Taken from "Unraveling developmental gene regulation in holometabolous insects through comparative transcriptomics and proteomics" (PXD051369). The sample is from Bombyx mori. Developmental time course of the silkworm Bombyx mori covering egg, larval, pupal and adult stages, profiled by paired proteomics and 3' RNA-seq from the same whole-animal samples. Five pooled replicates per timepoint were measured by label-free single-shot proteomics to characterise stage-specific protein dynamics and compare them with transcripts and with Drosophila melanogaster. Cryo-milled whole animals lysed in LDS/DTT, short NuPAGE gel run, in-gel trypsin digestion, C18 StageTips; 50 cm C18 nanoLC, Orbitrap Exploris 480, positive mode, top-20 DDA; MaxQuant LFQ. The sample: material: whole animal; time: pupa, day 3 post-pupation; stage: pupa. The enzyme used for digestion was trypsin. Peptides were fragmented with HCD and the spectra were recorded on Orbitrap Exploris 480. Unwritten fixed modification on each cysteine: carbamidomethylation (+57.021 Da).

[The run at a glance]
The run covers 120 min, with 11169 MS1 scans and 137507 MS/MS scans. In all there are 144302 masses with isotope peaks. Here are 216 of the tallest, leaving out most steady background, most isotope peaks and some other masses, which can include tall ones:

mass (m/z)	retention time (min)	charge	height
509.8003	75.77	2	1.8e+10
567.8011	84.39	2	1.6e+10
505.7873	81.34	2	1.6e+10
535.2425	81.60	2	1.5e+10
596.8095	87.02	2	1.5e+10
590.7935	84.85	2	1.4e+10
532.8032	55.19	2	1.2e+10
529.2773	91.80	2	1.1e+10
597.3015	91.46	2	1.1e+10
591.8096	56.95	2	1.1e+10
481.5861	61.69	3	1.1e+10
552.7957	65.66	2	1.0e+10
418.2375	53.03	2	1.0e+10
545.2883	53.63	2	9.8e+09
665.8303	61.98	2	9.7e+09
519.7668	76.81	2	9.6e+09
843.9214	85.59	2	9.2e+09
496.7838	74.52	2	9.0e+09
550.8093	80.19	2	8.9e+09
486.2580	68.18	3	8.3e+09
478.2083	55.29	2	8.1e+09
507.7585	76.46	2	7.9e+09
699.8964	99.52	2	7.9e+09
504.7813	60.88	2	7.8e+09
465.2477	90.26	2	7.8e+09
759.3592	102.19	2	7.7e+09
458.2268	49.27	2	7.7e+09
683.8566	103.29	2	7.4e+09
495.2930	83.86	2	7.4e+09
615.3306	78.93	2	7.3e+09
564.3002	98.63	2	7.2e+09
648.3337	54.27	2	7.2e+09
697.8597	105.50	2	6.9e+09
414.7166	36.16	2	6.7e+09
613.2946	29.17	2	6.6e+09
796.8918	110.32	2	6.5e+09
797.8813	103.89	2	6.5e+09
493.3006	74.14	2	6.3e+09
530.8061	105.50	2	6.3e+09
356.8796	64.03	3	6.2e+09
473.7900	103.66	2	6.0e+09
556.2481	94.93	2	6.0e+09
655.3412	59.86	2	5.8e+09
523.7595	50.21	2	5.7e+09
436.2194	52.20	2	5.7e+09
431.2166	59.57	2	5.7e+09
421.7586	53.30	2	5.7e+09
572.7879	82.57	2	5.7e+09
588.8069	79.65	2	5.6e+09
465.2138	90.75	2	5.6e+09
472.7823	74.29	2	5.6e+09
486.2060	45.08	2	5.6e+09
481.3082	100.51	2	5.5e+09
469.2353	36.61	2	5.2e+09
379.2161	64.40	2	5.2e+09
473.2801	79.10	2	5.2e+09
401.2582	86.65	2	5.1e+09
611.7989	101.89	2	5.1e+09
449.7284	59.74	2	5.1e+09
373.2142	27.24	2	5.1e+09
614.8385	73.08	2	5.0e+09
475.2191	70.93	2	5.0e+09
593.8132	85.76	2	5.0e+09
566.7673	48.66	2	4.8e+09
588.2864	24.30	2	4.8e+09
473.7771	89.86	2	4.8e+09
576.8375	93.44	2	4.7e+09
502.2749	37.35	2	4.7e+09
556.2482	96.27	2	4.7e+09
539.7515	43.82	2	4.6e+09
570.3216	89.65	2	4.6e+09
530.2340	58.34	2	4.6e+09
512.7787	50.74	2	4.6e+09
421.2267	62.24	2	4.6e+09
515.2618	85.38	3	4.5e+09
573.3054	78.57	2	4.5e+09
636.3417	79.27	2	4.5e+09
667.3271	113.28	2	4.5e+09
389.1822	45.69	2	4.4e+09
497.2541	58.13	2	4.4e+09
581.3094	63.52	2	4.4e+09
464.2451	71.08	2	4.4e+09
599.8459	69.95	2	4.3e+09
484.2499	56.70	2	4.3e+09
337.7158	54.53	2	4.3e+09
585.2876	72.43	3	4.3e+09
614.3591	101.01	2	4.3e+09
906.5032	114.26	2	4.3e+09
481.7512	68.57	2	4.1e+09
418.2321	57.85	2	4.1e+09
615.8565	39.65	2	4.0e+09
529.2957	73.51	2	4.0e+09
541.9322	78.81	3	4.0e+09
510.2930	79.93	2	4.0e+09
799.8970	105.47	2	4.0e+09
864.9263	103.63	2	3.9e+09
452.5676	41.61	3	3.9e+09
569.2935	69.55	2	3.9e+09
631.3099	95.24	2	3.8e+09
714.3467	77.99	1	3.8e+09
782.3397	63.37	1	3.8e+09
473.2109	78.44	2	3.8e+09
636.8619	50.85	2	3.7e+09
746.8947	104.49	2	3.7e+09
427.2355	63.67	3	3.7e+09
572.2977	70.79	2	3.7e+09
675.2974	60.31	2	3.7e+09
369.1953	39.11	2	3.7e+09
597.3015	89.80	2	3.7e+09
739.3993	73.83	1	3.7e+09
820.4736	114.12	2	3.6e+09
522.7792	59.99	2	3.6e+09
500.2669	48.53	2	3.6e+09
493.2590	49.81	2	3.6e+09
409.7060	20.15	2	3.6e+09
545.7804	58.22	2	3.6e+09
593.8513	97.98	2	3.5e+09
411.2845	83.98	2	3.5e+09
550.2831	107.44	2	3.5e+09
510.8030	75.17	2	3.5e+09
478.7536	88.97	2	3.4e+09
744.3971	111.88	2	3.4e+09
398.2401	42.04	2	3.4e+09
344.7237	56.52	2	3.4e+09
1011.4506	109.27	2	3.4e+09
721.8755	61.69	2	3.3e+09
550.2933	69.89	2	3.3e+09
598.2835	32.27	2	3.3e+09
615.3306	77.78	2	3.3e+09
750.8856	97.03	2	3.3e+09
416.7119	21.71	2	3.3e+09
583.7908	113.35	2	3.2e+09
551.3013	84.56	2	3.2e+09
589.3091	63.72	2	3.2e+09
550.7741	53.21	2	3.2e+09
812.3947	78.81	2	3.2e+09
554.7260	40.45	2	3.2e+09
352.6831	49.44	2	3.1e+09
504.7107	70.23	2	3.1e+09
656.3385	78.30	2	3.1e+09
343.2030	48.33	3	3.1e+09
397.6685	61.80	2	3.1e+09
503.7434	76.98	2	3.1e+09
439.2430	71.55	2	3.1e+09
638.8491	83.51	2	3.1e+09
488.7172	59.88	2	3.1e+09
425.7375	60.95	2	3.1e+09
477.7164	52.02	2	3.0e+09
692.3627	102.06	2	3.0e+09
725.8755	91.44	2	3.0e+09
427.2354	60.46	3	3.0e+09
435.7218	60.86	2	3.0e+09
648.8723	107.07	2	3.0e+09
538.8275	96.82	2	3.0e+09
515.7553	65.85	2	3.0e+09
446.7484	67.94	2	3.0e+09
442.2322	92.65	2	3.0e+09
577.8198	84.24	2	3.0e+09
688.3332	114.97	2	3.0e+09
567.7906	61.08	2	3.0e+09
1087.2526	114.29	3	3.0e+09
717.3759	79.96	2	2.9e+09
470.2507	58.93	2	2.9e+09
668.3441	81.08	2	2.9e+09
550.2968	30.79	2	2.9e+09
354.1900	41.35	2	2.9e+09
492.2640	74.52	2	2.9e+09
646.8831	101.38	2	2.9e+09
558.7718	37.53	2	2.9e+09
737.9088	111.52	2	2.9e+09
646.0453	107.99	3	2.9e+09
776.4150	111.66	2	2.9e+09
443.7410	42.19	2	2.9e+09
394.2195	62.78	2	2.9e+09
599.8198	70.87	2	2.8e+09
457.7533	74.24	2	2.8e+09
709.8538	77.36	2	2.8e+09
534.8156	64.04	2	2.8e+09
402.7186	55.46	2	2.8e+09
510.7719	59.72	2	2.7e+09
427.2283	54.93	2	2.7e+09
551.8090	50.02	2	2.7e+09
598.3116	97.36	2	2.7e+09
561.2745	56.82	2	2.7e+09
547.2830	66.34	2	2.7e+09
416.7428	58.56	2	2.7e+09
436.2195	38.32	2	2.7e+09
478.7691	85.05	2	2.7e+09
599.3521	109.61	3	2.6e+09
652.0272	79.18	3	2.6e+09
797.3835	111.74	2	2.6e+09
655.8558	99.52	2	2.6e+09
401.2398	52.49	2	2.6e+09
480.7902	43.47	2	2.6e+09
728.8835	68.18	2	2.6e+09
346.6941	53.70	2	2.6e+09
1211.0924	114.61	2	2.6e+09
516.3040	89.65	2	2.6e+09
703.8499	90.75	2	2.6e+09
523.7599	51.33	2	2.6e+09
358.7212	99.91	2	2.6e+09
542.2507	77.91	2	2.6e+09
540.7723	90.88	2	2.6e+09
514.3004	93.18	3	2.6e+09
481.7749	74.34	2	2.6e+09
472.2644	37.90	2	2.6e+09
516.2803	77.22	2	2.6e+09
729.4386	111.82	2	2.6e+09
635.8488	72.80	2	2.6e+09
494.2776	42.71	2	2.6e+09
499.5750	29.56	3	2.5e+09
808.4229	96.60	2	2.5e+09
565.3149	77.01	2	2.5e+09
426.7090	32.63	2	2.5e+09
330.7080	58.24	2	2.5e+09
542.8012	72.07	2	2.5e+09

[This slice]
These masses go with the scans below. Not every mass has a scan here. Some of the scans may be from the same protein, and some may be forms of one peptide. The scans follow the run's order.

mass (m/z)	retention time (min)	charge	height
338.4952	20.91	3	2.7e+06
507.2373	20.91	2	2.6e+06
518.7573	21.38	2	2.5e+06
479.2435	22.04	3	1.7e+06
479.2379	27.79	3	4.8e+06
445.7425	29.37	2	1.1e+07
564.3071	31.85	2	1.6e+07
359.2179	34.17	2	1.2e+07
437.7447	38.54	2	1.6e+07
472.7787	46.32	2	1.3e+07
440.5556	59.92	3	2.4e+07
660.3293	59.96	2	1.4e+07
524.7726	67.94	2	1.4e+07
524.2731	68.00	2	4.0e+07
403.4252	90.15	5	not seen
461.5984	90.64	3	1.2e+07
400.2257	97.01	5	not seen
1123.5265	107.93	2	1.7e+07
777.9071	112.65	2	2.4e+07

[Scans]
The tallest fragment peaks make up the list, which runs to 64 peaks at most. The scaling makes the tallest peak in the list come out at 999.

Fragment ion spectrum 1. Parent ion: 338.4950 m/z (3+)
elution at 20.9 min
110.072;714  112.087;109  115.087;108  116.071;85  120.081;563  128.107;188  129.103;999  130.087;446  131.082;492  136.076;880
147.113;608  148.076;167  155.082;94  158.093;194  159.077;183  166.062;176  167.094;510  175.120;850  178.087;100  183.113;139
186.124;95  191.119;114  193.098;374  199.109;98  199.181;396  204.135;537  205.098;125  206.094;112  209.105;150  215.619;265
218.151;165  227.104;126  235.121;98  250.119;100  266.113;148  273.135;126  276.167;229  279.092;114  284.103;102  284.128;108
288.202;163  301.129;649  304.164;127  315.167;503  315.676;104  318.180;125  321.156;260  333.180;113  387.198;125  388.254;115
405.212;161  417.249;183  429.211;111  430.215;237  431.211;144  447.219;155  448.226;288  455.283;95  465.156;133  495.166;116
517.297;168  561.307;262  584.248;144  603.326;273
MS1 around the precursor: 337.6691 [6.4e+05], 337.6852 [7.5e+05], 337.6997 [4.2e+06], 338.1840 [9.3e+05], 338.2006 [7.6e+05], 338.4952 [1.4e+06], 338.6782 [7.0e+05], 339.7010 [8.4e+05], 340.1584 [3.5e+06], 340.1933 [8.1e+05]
Peak labels: 147.11 y1, 204.14 y2, 333.18 y3, 167.09 y3^2, 215.62 y4^2, 301.13 b2, 584.25 b5, 129.10 y1-H2O, 130.09 y1-NH3, 186.12 y2-H2O, 315.17 y3-H2O, 273.14 a2, 110.07 Imm-H, 136.08 Imm-Y
Call: YHPEGPEGK - 0.99
Protein: Lysine--tRNA ligase (101740883, A0A8R2AK49)

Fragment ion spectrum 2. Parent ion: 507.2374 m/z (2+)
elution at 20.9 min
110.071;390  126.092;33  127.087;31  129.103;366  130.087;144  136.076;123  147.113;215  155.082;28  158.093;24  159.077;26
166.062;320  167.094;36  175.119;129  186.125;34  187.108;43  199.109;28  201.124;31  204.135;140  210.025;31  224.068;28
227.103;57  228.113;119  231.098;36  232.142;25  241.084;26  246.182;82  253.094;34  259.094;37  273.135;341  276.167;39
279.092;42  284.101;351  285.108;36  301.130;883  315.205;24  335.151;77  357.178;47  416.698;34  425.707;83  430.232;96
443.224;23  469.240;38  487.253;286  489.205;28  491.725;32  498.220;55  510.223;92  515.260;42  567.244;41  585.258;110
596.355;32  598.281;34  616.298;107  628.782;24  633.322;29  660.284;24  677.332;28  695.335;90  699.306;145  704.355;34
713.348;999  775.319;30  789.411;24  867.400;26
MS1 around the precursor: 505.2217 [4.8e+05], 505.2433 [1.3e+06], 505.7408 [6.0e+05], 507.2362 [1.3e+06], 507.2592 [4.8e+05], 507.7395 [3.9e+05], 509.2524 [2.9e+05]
Same neutral mass as scan 1, in a different charge state and at about the same time. The peaks in common include that scan's b2, y1 and y2.
Peak labels: 147.11 y1, 204.14 y2, 430.23 y4, 487.25 y5, 616.30 y6, 713.35 y7, 357.18 y7^2, 425.71 y8^2, 301.13 b2, 129.10 y1-H2O, 130.09 y1-NH3, 186.13 y2-H2O, 187.11 y2-NH3, 469.24 y5-H2O, 598.28 y6-H2O, 695.34 y7-H2O, 416.70 y8-H2O^2, 273.14 a2, 127.09 internal-GP-CO, 155.08 internal-GP, 199.11 internal-PE-CO, 227.10 internal-PE, 510.22 internal-PEGPE, 567.24 internal-PEGPEG, 110.07 Imm-H, 136.08 Imm-Y
Call: YHPEGPEGK - 0.99
Protein: Lysine--tRNA ligase (101740883, A0A8R2AK49)

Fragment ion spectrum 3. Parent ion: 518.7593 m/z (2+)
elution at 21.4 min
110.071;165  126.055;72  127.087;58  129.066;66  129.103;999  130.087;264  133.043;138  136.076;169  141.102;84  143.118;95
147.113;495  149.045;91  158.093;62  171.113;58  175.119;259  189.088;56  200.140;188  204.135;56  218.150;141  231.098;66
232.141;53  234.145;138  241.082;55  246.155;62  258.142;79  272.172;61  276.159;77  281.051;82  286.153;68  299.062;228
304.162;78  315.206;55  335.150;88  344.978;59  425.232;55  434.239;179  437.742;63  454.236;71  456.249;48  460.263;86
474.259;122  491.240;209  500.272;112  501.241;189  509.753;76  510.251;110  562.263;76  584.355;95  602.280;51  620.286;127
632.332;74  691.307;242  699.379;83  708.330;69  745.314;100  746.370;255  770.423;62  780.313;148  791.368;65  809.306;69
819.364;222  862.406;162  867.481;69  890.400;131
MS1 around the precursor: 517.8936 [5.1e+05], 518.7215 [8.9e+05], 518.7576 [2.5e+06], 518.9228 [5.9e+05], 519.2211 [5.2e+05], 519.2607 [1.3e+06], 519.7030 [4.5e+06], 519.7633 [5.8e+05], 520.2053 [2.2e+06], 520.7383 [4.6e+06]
Peak labels: 147.11 y1, 218.15 y2, 454.24 y7^2, 286.15 b2, 562.26 b4, 691.31 b5, 819.36 b6, 890.40 b7, 129.10 y1-H2O, 130.09 y1-NH3, 200.14 y2-H2O, 791.37 a6, 862.41 a7, 509.75 prec-H2O^2
Call: ERFEEQAK - 0.99
Protein: Lysine--tRNA ligase (101740883, A0A8R2AK49)

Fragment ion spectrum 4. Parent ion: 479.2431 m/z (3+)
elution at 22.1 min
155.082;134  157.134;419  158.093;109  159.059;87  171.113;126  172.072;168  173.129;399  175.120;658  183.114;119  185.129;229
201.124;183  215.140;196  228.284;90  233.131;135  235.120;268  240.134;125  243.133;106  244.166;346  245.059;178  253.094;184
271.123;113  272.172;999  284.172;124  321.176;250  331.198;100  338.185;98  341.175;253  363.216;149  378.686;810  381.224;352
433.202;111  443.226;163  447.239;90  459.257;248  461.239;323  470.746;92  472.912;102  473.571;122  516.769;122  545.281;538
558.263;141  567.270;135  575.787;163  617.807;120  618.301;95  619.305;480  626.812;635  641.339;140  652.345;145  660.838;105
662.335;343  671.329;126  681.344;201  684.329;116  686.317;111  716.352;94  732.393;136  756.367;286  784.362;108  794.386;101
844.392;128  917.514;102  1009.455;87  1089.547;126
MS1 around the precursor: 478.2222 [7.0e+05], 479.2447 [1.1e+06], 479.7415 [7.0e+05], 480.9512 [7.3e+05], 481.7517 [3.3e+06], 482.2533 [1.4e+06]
Peak labels: 284.17 y2, 381.22 y3, 641.34 y5, 321.18 y5^2, 575.79 y9^2, 660.84 y11^2, 172.07 b2, 794.39 b7, 363.22 y3-H2O, 567.27 b10-H2O^2, 472.91 prec-H2O^3
Call: NGLKEDHPYPHK via the M+1 peak - 0.80
Protein: Lysine--tRNA ligase (101740883, A0A8R2AK49), if the peptide is right

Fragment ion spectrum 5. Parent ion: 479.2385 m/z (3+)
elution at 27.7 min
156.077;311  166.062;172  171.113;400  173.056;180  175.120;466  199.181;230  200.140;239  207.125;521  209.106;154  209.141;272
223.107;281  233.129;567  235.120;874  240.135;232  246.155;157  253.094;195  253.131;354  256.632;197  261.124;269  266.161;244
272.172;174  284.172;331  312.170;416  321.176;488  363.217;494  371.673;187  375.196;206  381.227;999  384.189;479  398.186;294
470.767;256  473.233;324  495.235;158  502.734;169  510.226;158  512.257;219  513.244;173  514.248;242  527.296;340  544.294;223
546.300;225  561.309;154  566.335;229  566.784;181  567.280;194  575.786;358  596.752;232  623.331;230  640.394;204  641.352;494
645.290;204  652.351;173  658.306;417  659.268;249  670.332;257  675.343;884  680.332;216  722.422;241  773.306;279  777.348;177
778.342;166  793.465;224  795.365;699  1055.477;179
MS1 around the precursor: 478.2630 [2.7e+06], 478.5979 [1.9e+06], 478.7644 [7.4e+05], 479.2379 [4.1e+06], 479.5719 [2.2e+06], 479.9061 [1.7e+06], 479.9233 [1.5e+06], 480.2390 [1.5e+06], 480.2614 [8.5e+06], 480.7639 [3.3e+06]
Peak labels: 284.17 y2, 381.23 y3, 544.29 y4, 641.35 y5, 321.18 y5^2, 575.79 y9^2, 173.06 b2, 658.31 b6, 795.37 b7, 398.19 b7^2, 1055.48 b9, 645.29 b11^2, 266.16 y2-H2O, 363.22 y3-H2O, 502.73 y8-H2O^2, 566.78 y9-H2O^2, 567.28 y9-NH3^2, 623.33 y10-H2O^2, 777.35 b7-H2O, 778.34 b7-NH3, 473.23 prec-H2O^3, 495.24 internal-HPYP
Call: N[Deamidated]GLKEDHPYPHK - 0.98
Protein: Lysine--tRNA ligase (101740883, A0A8R2AK49)

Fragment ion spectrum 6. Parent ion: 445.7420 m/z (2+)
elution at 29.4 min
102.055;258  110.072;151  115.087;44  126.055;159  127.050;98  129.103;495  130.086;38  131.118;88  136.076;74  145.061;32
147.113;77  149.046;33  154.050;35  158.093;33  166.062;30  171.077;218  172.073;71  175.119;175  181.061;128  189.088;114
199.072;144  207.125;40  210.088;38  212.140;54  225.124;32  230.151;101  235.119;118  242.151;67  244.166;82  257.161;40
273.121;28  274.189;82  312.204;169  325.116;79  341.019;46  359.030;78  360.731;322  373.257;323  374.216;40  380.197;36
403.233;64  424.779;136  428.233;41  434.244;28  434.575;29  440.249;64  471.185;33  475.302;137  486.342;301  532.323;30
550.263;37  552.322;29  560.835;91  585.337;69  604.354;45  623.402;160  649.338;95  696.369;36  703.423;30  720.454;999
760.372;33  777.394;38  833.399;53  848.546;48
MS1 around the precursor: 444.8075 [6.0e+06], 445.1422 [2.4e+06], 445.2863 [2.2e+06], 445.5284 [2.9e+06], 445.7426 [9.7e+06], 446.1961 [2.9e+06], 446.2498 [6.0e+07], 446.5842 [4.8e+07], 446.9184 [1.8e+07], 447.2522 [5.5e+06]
Peak labels: 147.11 y1, 403.23 y4, 550.26 y5, 649.34 y6, 777.39 y7, 242.15 b2, 129.10 y1-H2O, 130.09 y1-NH3, 585.34 y6-CH4SO, 760.37 y7-NH3, 225.12 b2-NH3
Call: IQVM[Oxidation]ANAK - 0.90
Protein: Lysine--tRNA ligase (101740883, A0A8R2AK49)
Likely interfering peptide: ESGNTKPHIVVR, charge 3, m/z 446.25; its peaks: 175.12 y1, 274.19 y2, 373.26 y3, 486.34 y4, 623.40 y5, 720.45 y6, 848.55 y7

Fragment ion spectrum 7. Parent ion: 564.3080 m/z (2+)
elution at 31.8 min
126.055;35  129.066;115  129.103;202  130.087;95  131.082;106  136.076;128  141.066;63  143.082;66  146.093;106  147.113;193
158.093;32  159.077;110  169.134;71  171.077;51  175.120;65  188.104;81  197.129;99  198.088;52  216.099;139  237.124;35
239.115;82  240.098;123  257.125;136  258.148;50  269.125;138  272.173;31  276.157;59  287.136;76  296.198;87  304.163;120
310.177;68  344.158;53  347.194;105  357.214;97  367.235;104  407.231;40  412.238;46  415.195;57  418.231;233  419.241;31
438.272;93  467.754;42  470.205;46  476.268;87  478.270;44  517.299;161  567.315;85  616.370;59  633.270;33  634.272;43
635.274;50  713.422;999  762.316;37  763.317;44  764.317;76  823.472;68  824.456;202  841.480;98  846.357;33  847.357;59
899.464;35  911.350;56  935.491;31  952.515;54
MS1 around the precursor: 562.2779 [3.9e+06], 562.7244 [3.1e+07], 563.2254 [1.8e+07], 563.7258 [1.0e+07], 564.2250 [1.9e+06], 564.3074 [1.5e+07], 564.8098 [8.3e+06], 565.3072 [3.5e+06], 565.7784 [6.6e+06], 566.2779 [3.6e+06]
Peak labels: 147.11 y1, 276.16 y2, 347.19 y3, 418.23 y4, 517.30 y5, 616.37 y6, 713.42 y7, 357.21 y7^2, 841.48 y8, 159.08 b2, 287.14 b3, 415.20 b4, 129.10 y1-H2O, 130.09 y1-NH3, 258.15 y2-H2O, 823.47 y8-H2O, 824.46 y8-NH3, 412.24 y8-H2O^2, 952.52 y9-NH3, 476.27 y9-H2O^2, 141.07 b2-H2O, 269.13 b3-H2O, 131.08 a2, 143.08 internal-AA, 169.13 internal-PV-CO, 188.10 internal-SQ-CO, 197.13 internal-PV, 198.09 internal-SQ-H2O, 216.10 internal-SQ, 257.13 internal-QQ, 296.20 internal-PVV, 344.16 internal-SQQ, 367.24 internal-PVVA, 438.27 internal-PVVAA, 567.32 internal-PVVAAE
Call: ASQQPVVAAEK - 0.99
Protein: Lysine--tRNA ligase (101740883, A0A8R2AK49)

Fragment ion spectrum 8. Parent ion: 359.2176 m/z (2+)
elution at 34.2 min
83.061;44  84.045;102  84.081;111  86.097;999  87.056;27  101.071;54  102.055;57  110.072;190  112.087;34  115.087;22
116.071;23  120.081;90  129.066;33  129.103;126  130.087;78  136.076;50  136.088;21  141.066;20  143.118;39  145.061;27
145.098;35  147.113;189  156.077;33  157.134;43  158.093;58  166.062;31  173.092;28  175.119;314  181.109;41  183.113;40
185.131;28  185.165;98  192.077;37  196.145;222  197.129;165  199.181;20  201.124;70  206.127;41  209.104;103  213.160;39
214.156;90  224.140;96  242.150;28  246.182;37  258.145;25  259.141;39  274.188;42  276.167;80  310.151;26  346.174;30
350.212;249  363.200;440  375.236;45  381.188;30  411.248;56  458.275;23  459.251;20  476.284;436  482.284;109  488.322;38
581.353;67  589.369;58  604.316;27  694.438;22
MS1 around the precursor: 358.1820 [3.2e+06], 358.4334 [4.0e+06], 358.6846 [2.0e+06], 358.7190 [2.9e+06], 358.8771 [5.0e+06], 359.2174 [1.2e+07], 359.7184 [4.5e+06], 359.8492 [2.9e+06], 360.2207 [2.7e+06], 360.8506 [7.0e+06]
Peak labels: none
Call: unassigned

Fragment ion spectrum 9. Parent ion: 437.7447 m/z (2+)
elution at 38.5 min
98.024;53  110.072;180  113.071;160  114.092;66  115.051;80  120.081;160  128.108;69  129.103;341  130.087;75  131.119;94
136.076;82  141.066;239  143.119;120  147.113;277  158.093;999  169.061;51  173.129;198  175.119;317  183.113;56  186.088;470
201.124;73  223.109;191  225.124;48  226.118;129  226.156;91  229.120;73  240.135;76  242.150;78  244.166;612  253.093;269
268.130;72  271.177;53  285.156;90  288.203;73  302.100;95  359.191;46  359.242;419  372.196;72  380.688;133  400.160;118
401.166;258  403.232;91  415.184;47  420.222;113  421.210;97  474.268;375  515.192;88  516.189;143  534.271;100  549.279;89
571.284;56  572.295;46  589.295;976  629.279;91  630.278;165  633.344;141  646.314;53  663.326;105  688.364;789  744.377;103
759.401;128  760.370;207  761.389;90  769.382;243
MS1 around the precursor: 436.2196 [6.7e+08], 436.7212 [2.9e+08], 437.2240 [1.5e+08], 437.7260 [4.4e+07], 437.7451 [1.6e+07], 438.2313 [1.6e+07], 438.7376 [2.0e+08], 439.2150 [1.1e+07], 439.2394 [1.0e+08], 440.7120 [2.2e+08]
Relative to scan 6, this peptide measures about 15.99 Da lighter. Shared peaks include that scan's b2, y1 and y4. Moved by the same mass: scan 6's y5 to 534.27, y6 to 633.34, y7 to 761.39.
Peak labels: 147.11 y1, 403.23 y4, 534.27 y5, 633.34 y6, 761.39 y7, 242.15 b2, 129.10 y1-H2O, 130.09 y1-NH3, 201.12 y2-NH3, 744.38 y7-NH3, 225.12 b2-NH3
Call: IQVMANAK - 0.90
Protein: Lysine--tRNA ligase (101740883, A0A8R2AK49)
Likely interfering peptide: NAVDDAIR, charge 2, m/z 437.23; its peaks: 175.12 y1, 186.09 b2, 285.16 b3, 288.20 y2, 359.24 y3, 474.27 y4, 589.30 y5, 688.36 y6, 759.40 y7

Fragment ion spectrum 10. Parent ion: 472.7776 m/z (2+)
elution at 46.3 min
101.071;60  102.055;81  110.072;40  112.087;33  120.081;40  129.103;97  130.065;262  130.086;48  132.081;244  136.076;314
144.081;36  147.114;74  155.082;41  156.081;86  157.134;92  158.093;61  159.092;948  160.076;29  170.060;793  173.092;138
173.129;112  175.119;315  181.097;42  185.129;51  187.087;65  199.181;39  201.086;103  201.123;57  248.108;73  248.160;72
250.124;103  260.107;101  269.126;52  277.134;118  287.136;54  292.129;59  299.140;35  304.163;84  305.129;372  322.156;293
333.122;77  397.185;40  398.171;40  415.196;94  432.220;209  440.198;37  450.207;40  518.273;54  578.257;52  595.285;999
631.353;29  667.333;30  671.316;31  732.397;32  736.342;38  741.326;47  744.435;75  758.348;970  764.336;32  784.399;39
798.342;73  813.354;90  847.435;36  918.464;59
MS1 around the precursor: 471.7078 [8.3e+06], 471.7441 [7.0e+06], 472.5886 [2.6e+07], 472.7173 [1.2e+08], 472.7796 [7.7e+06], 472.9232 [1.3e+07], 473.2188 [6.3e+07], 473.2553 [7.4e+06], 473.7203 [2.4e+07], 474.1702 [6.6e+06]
Peak labels: 175.12 y1, 518.27 y5, 631.35 y6, 744.44 y7, 201.12 b2, 158.09 y1-NH3, 173.13 a2, 112.09 Imm-R-NH3
Call: TVLITGANR - 0.35
Protein: C-factor (A0A8R2AJM9), if the peptide is right

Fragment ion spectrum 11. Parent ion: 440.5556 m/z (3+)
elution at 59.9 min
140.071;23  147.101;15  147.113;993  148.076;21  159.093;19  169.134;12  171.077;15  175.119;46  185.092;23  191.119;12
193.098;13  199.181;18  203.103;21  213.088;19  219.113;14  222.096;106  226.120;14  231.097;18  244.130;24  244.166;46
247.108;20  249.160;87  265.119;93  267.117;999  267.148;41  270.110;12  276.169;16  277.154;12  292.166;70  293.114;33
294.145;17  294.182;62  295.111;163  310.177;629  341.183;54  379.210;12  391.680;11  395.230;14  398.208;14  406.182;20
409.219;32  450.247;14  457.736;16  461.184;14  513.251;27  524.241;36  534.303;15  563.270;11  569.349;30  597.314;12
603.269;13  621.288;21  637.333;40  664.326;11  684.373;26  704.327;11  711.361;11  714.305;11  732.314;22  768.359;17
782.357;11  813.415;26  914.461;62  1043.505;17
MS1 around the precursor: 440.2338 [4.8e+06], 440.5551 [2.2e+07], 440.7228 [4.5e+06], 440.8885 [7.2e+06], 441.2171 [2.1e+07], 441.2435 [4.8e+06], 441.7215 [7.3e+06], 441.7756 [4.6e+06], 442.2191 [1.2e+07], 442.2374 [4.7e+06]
Peak labels: 147.11 y1, 294.18 y2, 569.35 y4, 684.37 y5, 813.42 y6, 914.46 y7, 457.74 y7^2, 1043.51 y8, 277.15 b2, 276.17 y2-H2O, 398.21 y6-H2O^2, 513.25 y8-H2O^2, 249.16 a2
Call: LYETEDKFFK - 0.99
Protein: Lysine--tRNA ligase (101740883, A0A8R2AK49)

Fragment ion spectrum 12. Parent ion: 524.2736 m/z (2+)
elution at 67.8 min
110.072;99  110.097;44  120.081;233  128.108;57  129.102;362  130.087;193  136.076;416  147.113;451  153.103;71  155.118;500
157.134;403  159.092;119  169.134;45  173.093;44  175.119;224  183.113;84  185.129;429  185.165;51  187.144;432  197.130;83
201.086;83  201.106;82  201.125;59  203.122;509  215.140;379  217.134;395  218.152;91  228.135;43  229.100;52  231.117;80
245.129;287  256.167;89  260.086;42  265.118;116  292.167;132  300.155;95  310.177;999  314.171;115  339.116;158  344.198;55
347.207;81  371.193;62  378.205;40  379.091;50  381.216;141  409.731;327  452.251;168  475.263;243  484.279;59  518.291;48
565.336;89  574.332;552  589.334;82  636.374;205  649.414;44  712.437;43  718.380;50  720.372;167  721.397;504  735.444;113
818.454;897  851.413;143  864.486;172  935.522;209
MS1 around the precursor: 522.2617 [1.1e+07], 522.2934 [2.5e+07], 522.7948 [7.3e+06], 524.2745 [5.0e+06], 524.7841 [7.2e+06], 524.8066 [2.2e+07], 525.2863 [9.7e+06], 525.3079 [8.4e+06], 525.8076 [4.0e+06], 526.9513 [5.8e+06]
Peak labels: 175.12 y1, 518.29 y4, 589.33 y5, 720.37 y6, 851.41 y7, 197.13 b2, 169.13 a2
Call: VPMMATLER - 0.75
Protein: Lysine--tRNA ligase (101740883, A0A8R2AK49), if the peptide is right
Likely interfering peptide: IAEVALAYAK, charge 2, m/z 524.80; its peaks: 147.11 y1, 185.13 b2, 218.15 y2, 314.17 b3, 381.22 y3, 452.25 y4, 484.28 b5, 565.34 y5, 636.37 y6, 735.44 y7, 864.49 y8, 935.52 y9

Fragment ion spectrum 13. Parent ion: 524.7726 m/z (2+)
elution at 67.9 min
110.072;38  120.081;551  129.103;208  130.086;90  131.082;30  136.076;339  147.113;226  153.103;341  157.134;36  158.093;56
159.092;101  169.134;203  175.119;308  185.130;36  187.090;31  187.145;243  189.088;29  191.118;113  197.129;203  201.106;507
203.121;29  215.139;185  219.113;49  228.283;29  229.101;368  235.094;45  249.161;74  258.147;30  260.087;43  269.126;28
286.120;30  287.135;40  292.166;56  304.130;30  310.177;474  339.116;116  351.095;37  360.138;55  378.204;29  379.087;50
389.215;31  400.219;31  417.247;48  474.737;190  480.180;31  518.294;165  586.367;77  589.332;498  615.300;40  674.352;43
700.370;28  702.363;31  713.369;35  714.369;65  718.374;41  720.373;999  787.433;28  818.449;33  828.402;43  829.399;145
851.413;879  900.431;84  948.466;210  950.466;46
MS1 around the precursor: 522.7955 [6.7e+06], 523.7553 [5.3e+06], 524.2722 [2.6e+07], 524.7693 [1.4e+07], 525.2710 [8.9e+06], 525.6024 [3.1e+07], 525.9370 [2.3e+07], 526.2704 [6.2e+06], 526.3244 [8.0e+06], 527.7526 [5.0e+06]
Peak labels: 175.12 y1, 417.25 y3, 518.29 y4, 589.33 y5, 720.37 y6, 851.41 y7, 948.47 y8, 474.74 y8^2, 197.13 b2, 158.09 y1-NH3, 287.14 y2-NH3, 400.22 y3-NH3, 702.36 y6-H2O, 169.13 a2, 187.15 internal-TL-CO, 201.11 internal-PM-CO, 215.14 internal-TL, 229.10 internal-PM
Call: VPMMATLER via the M+1 peak - 0.99
Protein: Lysine--tRNA ligase (101740883, A0A8R2AK49)

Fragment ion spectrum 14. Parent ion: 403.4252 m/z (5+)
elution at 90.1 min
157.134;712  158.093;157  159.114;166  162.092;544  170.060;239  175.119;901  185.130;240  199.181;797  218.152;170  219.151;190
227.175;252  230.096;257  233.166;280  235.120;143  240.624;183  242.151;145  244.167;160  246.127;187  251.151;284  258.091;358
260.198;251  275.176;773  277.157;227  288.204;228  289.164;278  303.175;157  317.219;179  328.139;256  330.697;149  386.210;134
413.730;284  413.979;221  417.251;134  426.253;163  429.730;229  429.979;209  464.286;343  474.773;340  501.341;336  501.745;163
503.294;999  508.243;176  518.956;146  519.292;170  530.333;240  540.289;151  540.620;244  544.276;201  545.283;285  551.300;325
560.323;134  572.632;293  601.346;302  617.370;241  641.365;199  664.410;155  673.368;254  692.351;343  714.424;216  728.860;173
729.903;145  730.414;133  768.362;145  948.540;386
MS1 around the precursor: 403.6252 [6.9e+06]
Peak labels: 260.20 y2, 317.22 y3, 159.11 y3^2, 464.29 y4, 601.35 y5, 714.42 y6, 426.25 y7^2, 948.54 y8, 474.77 y8^2, 673.37 y11^2, 729.90 y12^2, 540.29 y13^3, 572.63 y14^3, 227.18 b2, 641.37 y11-CH4SO^2, 199.18 a2, 540.62 y13^3 M+1
Call: LLAPCLHM[Oxidation]LPHLHFGLK - 0.99
Protein: Lysine--tRNA ligase (101740883, A0A8R2AK49)

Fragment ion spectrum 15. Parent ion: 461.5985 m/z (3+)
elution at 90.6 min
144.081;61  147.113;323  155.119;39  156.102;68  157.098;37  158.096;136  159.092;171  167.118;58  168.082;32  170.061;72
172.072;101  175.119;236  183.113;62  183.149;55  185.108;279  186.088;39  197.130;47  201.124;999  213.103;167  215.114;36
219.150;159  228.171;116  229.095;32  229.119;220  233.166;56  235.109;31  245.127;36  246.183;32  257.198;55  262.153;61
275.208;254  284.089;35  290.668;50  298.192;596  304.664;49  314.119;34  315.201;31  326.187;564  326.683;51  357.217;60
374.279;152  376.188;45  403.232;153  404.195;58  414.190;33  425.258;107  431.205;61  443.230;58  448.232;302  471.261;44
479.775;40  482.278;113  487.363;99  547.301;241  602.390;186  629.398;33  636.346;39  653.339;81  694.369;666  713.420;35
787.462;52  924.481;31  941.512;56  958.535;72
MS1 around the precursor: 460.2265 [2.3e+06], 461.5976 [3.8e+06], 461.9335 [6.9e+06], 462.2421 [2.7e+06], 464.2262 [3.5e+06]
Peak labels: none
Call: unassigned

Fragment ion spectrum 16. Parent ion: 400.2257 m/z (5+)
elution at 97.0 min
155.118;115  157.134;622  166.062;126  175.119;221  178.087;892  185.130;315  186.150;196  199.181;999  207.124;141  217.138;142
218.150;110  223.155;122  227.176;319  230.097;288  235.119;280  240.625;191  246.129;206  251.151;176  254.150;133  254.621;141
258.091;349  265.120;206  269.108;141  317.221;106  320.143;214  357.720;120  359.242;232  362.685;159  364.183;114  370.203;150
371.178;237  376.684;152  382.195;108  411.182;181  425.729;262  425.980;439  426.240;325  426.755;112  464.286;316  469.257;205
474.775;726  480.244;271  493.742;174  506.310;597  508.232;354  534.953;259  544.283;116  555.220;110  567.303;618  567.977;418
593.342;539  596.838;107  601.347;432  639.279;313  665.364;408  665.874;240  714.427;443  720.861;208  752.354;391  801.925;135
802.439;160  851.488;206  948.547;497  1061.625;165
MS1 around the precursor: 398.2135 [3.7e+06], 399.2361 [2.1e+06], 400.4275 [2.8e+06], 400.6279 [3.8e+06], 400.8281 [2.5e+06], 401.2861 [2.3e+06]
Compared with scan 14, this peptide measures about 16.00 Da lighter. Recurring here: that scan's b2, y3, y4, y5, y6, y8 and y8^2. Shifted by that mass, divided by the ion's charge: that scan's y11^2 to 665.36, y13^3 to 534.95, y14^3 to 567.30.
Peak labels: 317.22 y3, 464.29 y4, 601.35 y5, 714.43 y6, 357.72 y6^2, 851.49 y7, 948.55 y8, 474.78 y8^2, 1061.63 y9, 596.84 y10^2, 665.36 y11^2, 801.93 y13^2, 534.95 y13^3, 567.30 y14^3, 227.18 b2, 199.18 a2, 371.18 internal-PCL, 411.18 internal-CLH, 508.23 internal-PCLH, 639.28 internal-PCLHM
Call: LLAPCLHMLPHLHFGLK - 0.99
Protein: Lysine--tRNA ligase (101740883, A0A8R2AK49)

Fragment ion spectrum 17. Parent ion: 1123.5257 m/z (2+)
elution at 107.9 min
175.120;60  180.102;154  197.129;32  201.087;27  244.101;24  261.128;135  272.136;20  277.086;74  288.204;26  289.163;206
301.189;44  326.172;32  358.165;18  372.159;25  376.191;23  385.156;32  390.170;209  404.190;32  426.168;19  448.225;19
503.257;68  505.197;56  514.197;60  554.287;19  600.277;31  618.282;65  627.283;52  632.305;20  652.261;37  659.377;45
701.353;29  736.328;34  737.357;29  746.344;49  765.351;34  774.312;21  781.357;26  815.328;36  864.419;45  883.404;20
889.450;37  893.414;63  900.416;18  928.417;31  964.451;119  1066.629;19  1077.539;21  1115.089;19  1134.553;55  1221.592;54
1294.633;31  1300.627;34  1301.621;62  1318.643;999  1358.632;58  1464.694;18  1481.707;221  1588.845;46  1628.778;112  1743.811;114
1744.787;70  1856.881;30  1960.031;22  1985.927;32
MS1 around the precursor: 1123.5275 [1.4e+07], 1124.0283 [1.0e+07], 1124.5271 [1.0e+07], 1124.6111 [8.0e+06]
Peak labels: 175.12 y1, 289.16 y2, 404.19 y3, 632.31 y5, 746.34 y6, 893.41 y7, 964.45 y8, 1077.54 y9, 1134.55 y10, 1221.59 y11, 1318.64 y12, 1481.71 y13, 1628.78 y14, 1856.88 y16, 1985.93 y17, 261.13 b2, 390.17 b3, 503.26 b4, 618.28 b5, 765.35 b6, 928.42 b7, 1743.81 b15, 272.14 y2-NH3, 1300.63 y12-H2O, 1301.62 y12-NH3, 197.13 b2-CH4SO, 326.17 b3-CH4SO, 372.16 b3-H2O, 554.29 b5-CH4SO, 600.28 b5-H2O, 701.35 b6-CH4SO, 864.42 b7-CH4SO, 737.36 a6, 900.42 a7, 277.09 internal-M[Oxidation]E, 358.17 internal-ELD, 376.19 internal-LDF, 426.17 internal-DFY, 505.20 internal-M[Oxidation]ELD
Call: LM[Oxidation]ELDFYPSGIAFNEVDNR - 0.75

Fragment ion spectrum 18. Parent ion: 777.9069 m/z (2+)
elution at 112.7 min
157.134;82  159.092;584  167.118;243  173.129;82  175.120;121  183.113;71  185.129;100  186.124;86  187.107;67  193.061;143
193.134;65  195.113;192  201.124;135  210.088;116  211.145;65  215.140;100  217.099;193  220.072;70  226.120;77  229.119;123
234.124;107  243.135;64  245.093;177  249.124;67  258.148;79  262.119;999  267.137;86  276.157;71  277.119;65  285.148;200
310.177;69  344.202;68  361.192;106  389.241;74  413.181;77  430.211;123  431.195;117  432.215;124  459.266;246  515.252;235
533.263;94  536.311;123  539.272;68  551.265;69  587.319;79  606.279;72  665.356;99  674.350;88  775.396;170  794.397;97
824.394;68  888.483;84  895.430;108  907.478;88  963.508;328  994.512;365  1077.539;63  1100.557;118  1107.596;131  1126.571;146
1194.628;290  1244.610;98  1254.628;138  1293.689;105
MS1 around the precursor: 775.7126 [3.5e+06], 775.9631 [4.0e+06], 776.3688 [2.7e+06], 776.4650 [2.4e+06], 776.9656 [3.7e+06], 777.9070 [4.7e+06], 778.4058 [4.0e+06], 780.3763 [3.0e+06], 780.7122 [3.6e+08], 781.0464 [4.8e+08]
Peak labels: 276.16 y2, 389.24 y3, 536.31 y4, 665.36 y5, 794.40 y6, 907.48 y7, 994.51 y8, 1107.60 y9, 1194.63 y10, 1293.69 y11, 262.12 b2, 361.19 b3, 258.15 y2-H2O, 245.09 b2-NH3, 430.21 b4-H2O, 431.20 b4-NH3, 234.12 a2
Call: FNVSISLEEFIEK - 0.99
Protein: Lysine--tRNA ligase (101740883, A0A8R2AK49)
Likely interfering peptide: NPLQNADAAVTYWLTSGAPSQK, charge 3, m/z 778.06; its peaks: 587.32 y6, 674.35 y7, 775.40 y8, 824.39 b8, 888.48 y9, 895.43 b9

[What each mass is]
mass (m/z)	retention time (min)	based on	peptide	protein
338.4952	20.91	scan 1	YHPEGPEGK	Lysine--tRNA ligase (A0A8R2AK49)
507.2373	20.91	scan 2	YHPEGPEGK	Lysine--tRNA ligase (A0A8R2AK49)
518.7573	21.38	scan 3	ERFEEQAK	Lysine--tRNA ligase (A0A8R2AK49)
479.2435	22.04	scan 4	NGLKEDHPYPHK via the M+1 peak (uncertain)	Lysine--tRNA ligase (A0A8R2AK49), if the peptide is right
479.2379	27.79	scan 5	N[Deamidated]GLKEDHPYPHK	Lysine--tRNA ligase (A0A8R2AK49)
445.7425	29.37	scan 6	IQVM[Oxidation]ANAK	Lysine--tRNA ligase (A0A8R2AK49)
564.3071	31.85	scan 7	ASQQPVVAAEK	Lysine--tRNA ligase (A0A8R2AK49)
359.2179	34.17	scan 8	unknown	-
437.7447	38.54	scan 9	IQVMANAK	Lysine--tRNA ligase (A0A8R2AK49)
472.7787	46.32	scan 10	TVLITGANR (only a guess)	C-factor (A0A8R2AJM9), if the peptide is right
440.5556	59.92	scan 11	LYETEDKFFK	Lysine--tRNA ligase (A0A8R2AK49)
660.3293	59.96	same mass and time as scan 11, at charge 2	LYETEDKFFK	Lysine--tRNA ligase (A0A8R2AK49)
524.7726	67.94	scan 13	VPMMATLER via the M+1 peak	Lysine--tRNA ligase (A0A8R2AK49)
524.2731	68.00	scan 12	VPMMATLER (uncertain)	Lysine--tRNA ligase (A0A8R2AK49), if the peptide is right
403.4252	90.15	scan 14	LLAPCLHM[Oxidation]LPHLHFGLK	Lysine--tRNA ligase (A0A8R2AK49)
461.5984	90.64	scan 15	unknown	-
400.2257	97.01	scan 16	LLAPCLHMLPHLHFGLK	Lysine--tRNA ligase (A0A8R2AK49)
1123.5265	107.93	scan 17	LM[Oxidation]ELDFYPSGIAFNEVDNR (uncertain)	-
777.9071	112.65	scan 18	FNVSISLEEFIEK	Lysine--tRNA ligase (A0A8R2AK49)

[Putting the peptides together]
- Scans 1, 2, 3, 5, 6, 7, 9, 11, 13, 14, 16 and 18: 9 peptides of Lysine--tRNA ligase (101740883, A0A8R2AK49). These scans cover residues 49-59, 86-110, 153-170, 204-220, 372-380, 393-401 and 509-516 of its 598 residues. Scans 4 and 12 may belong here too.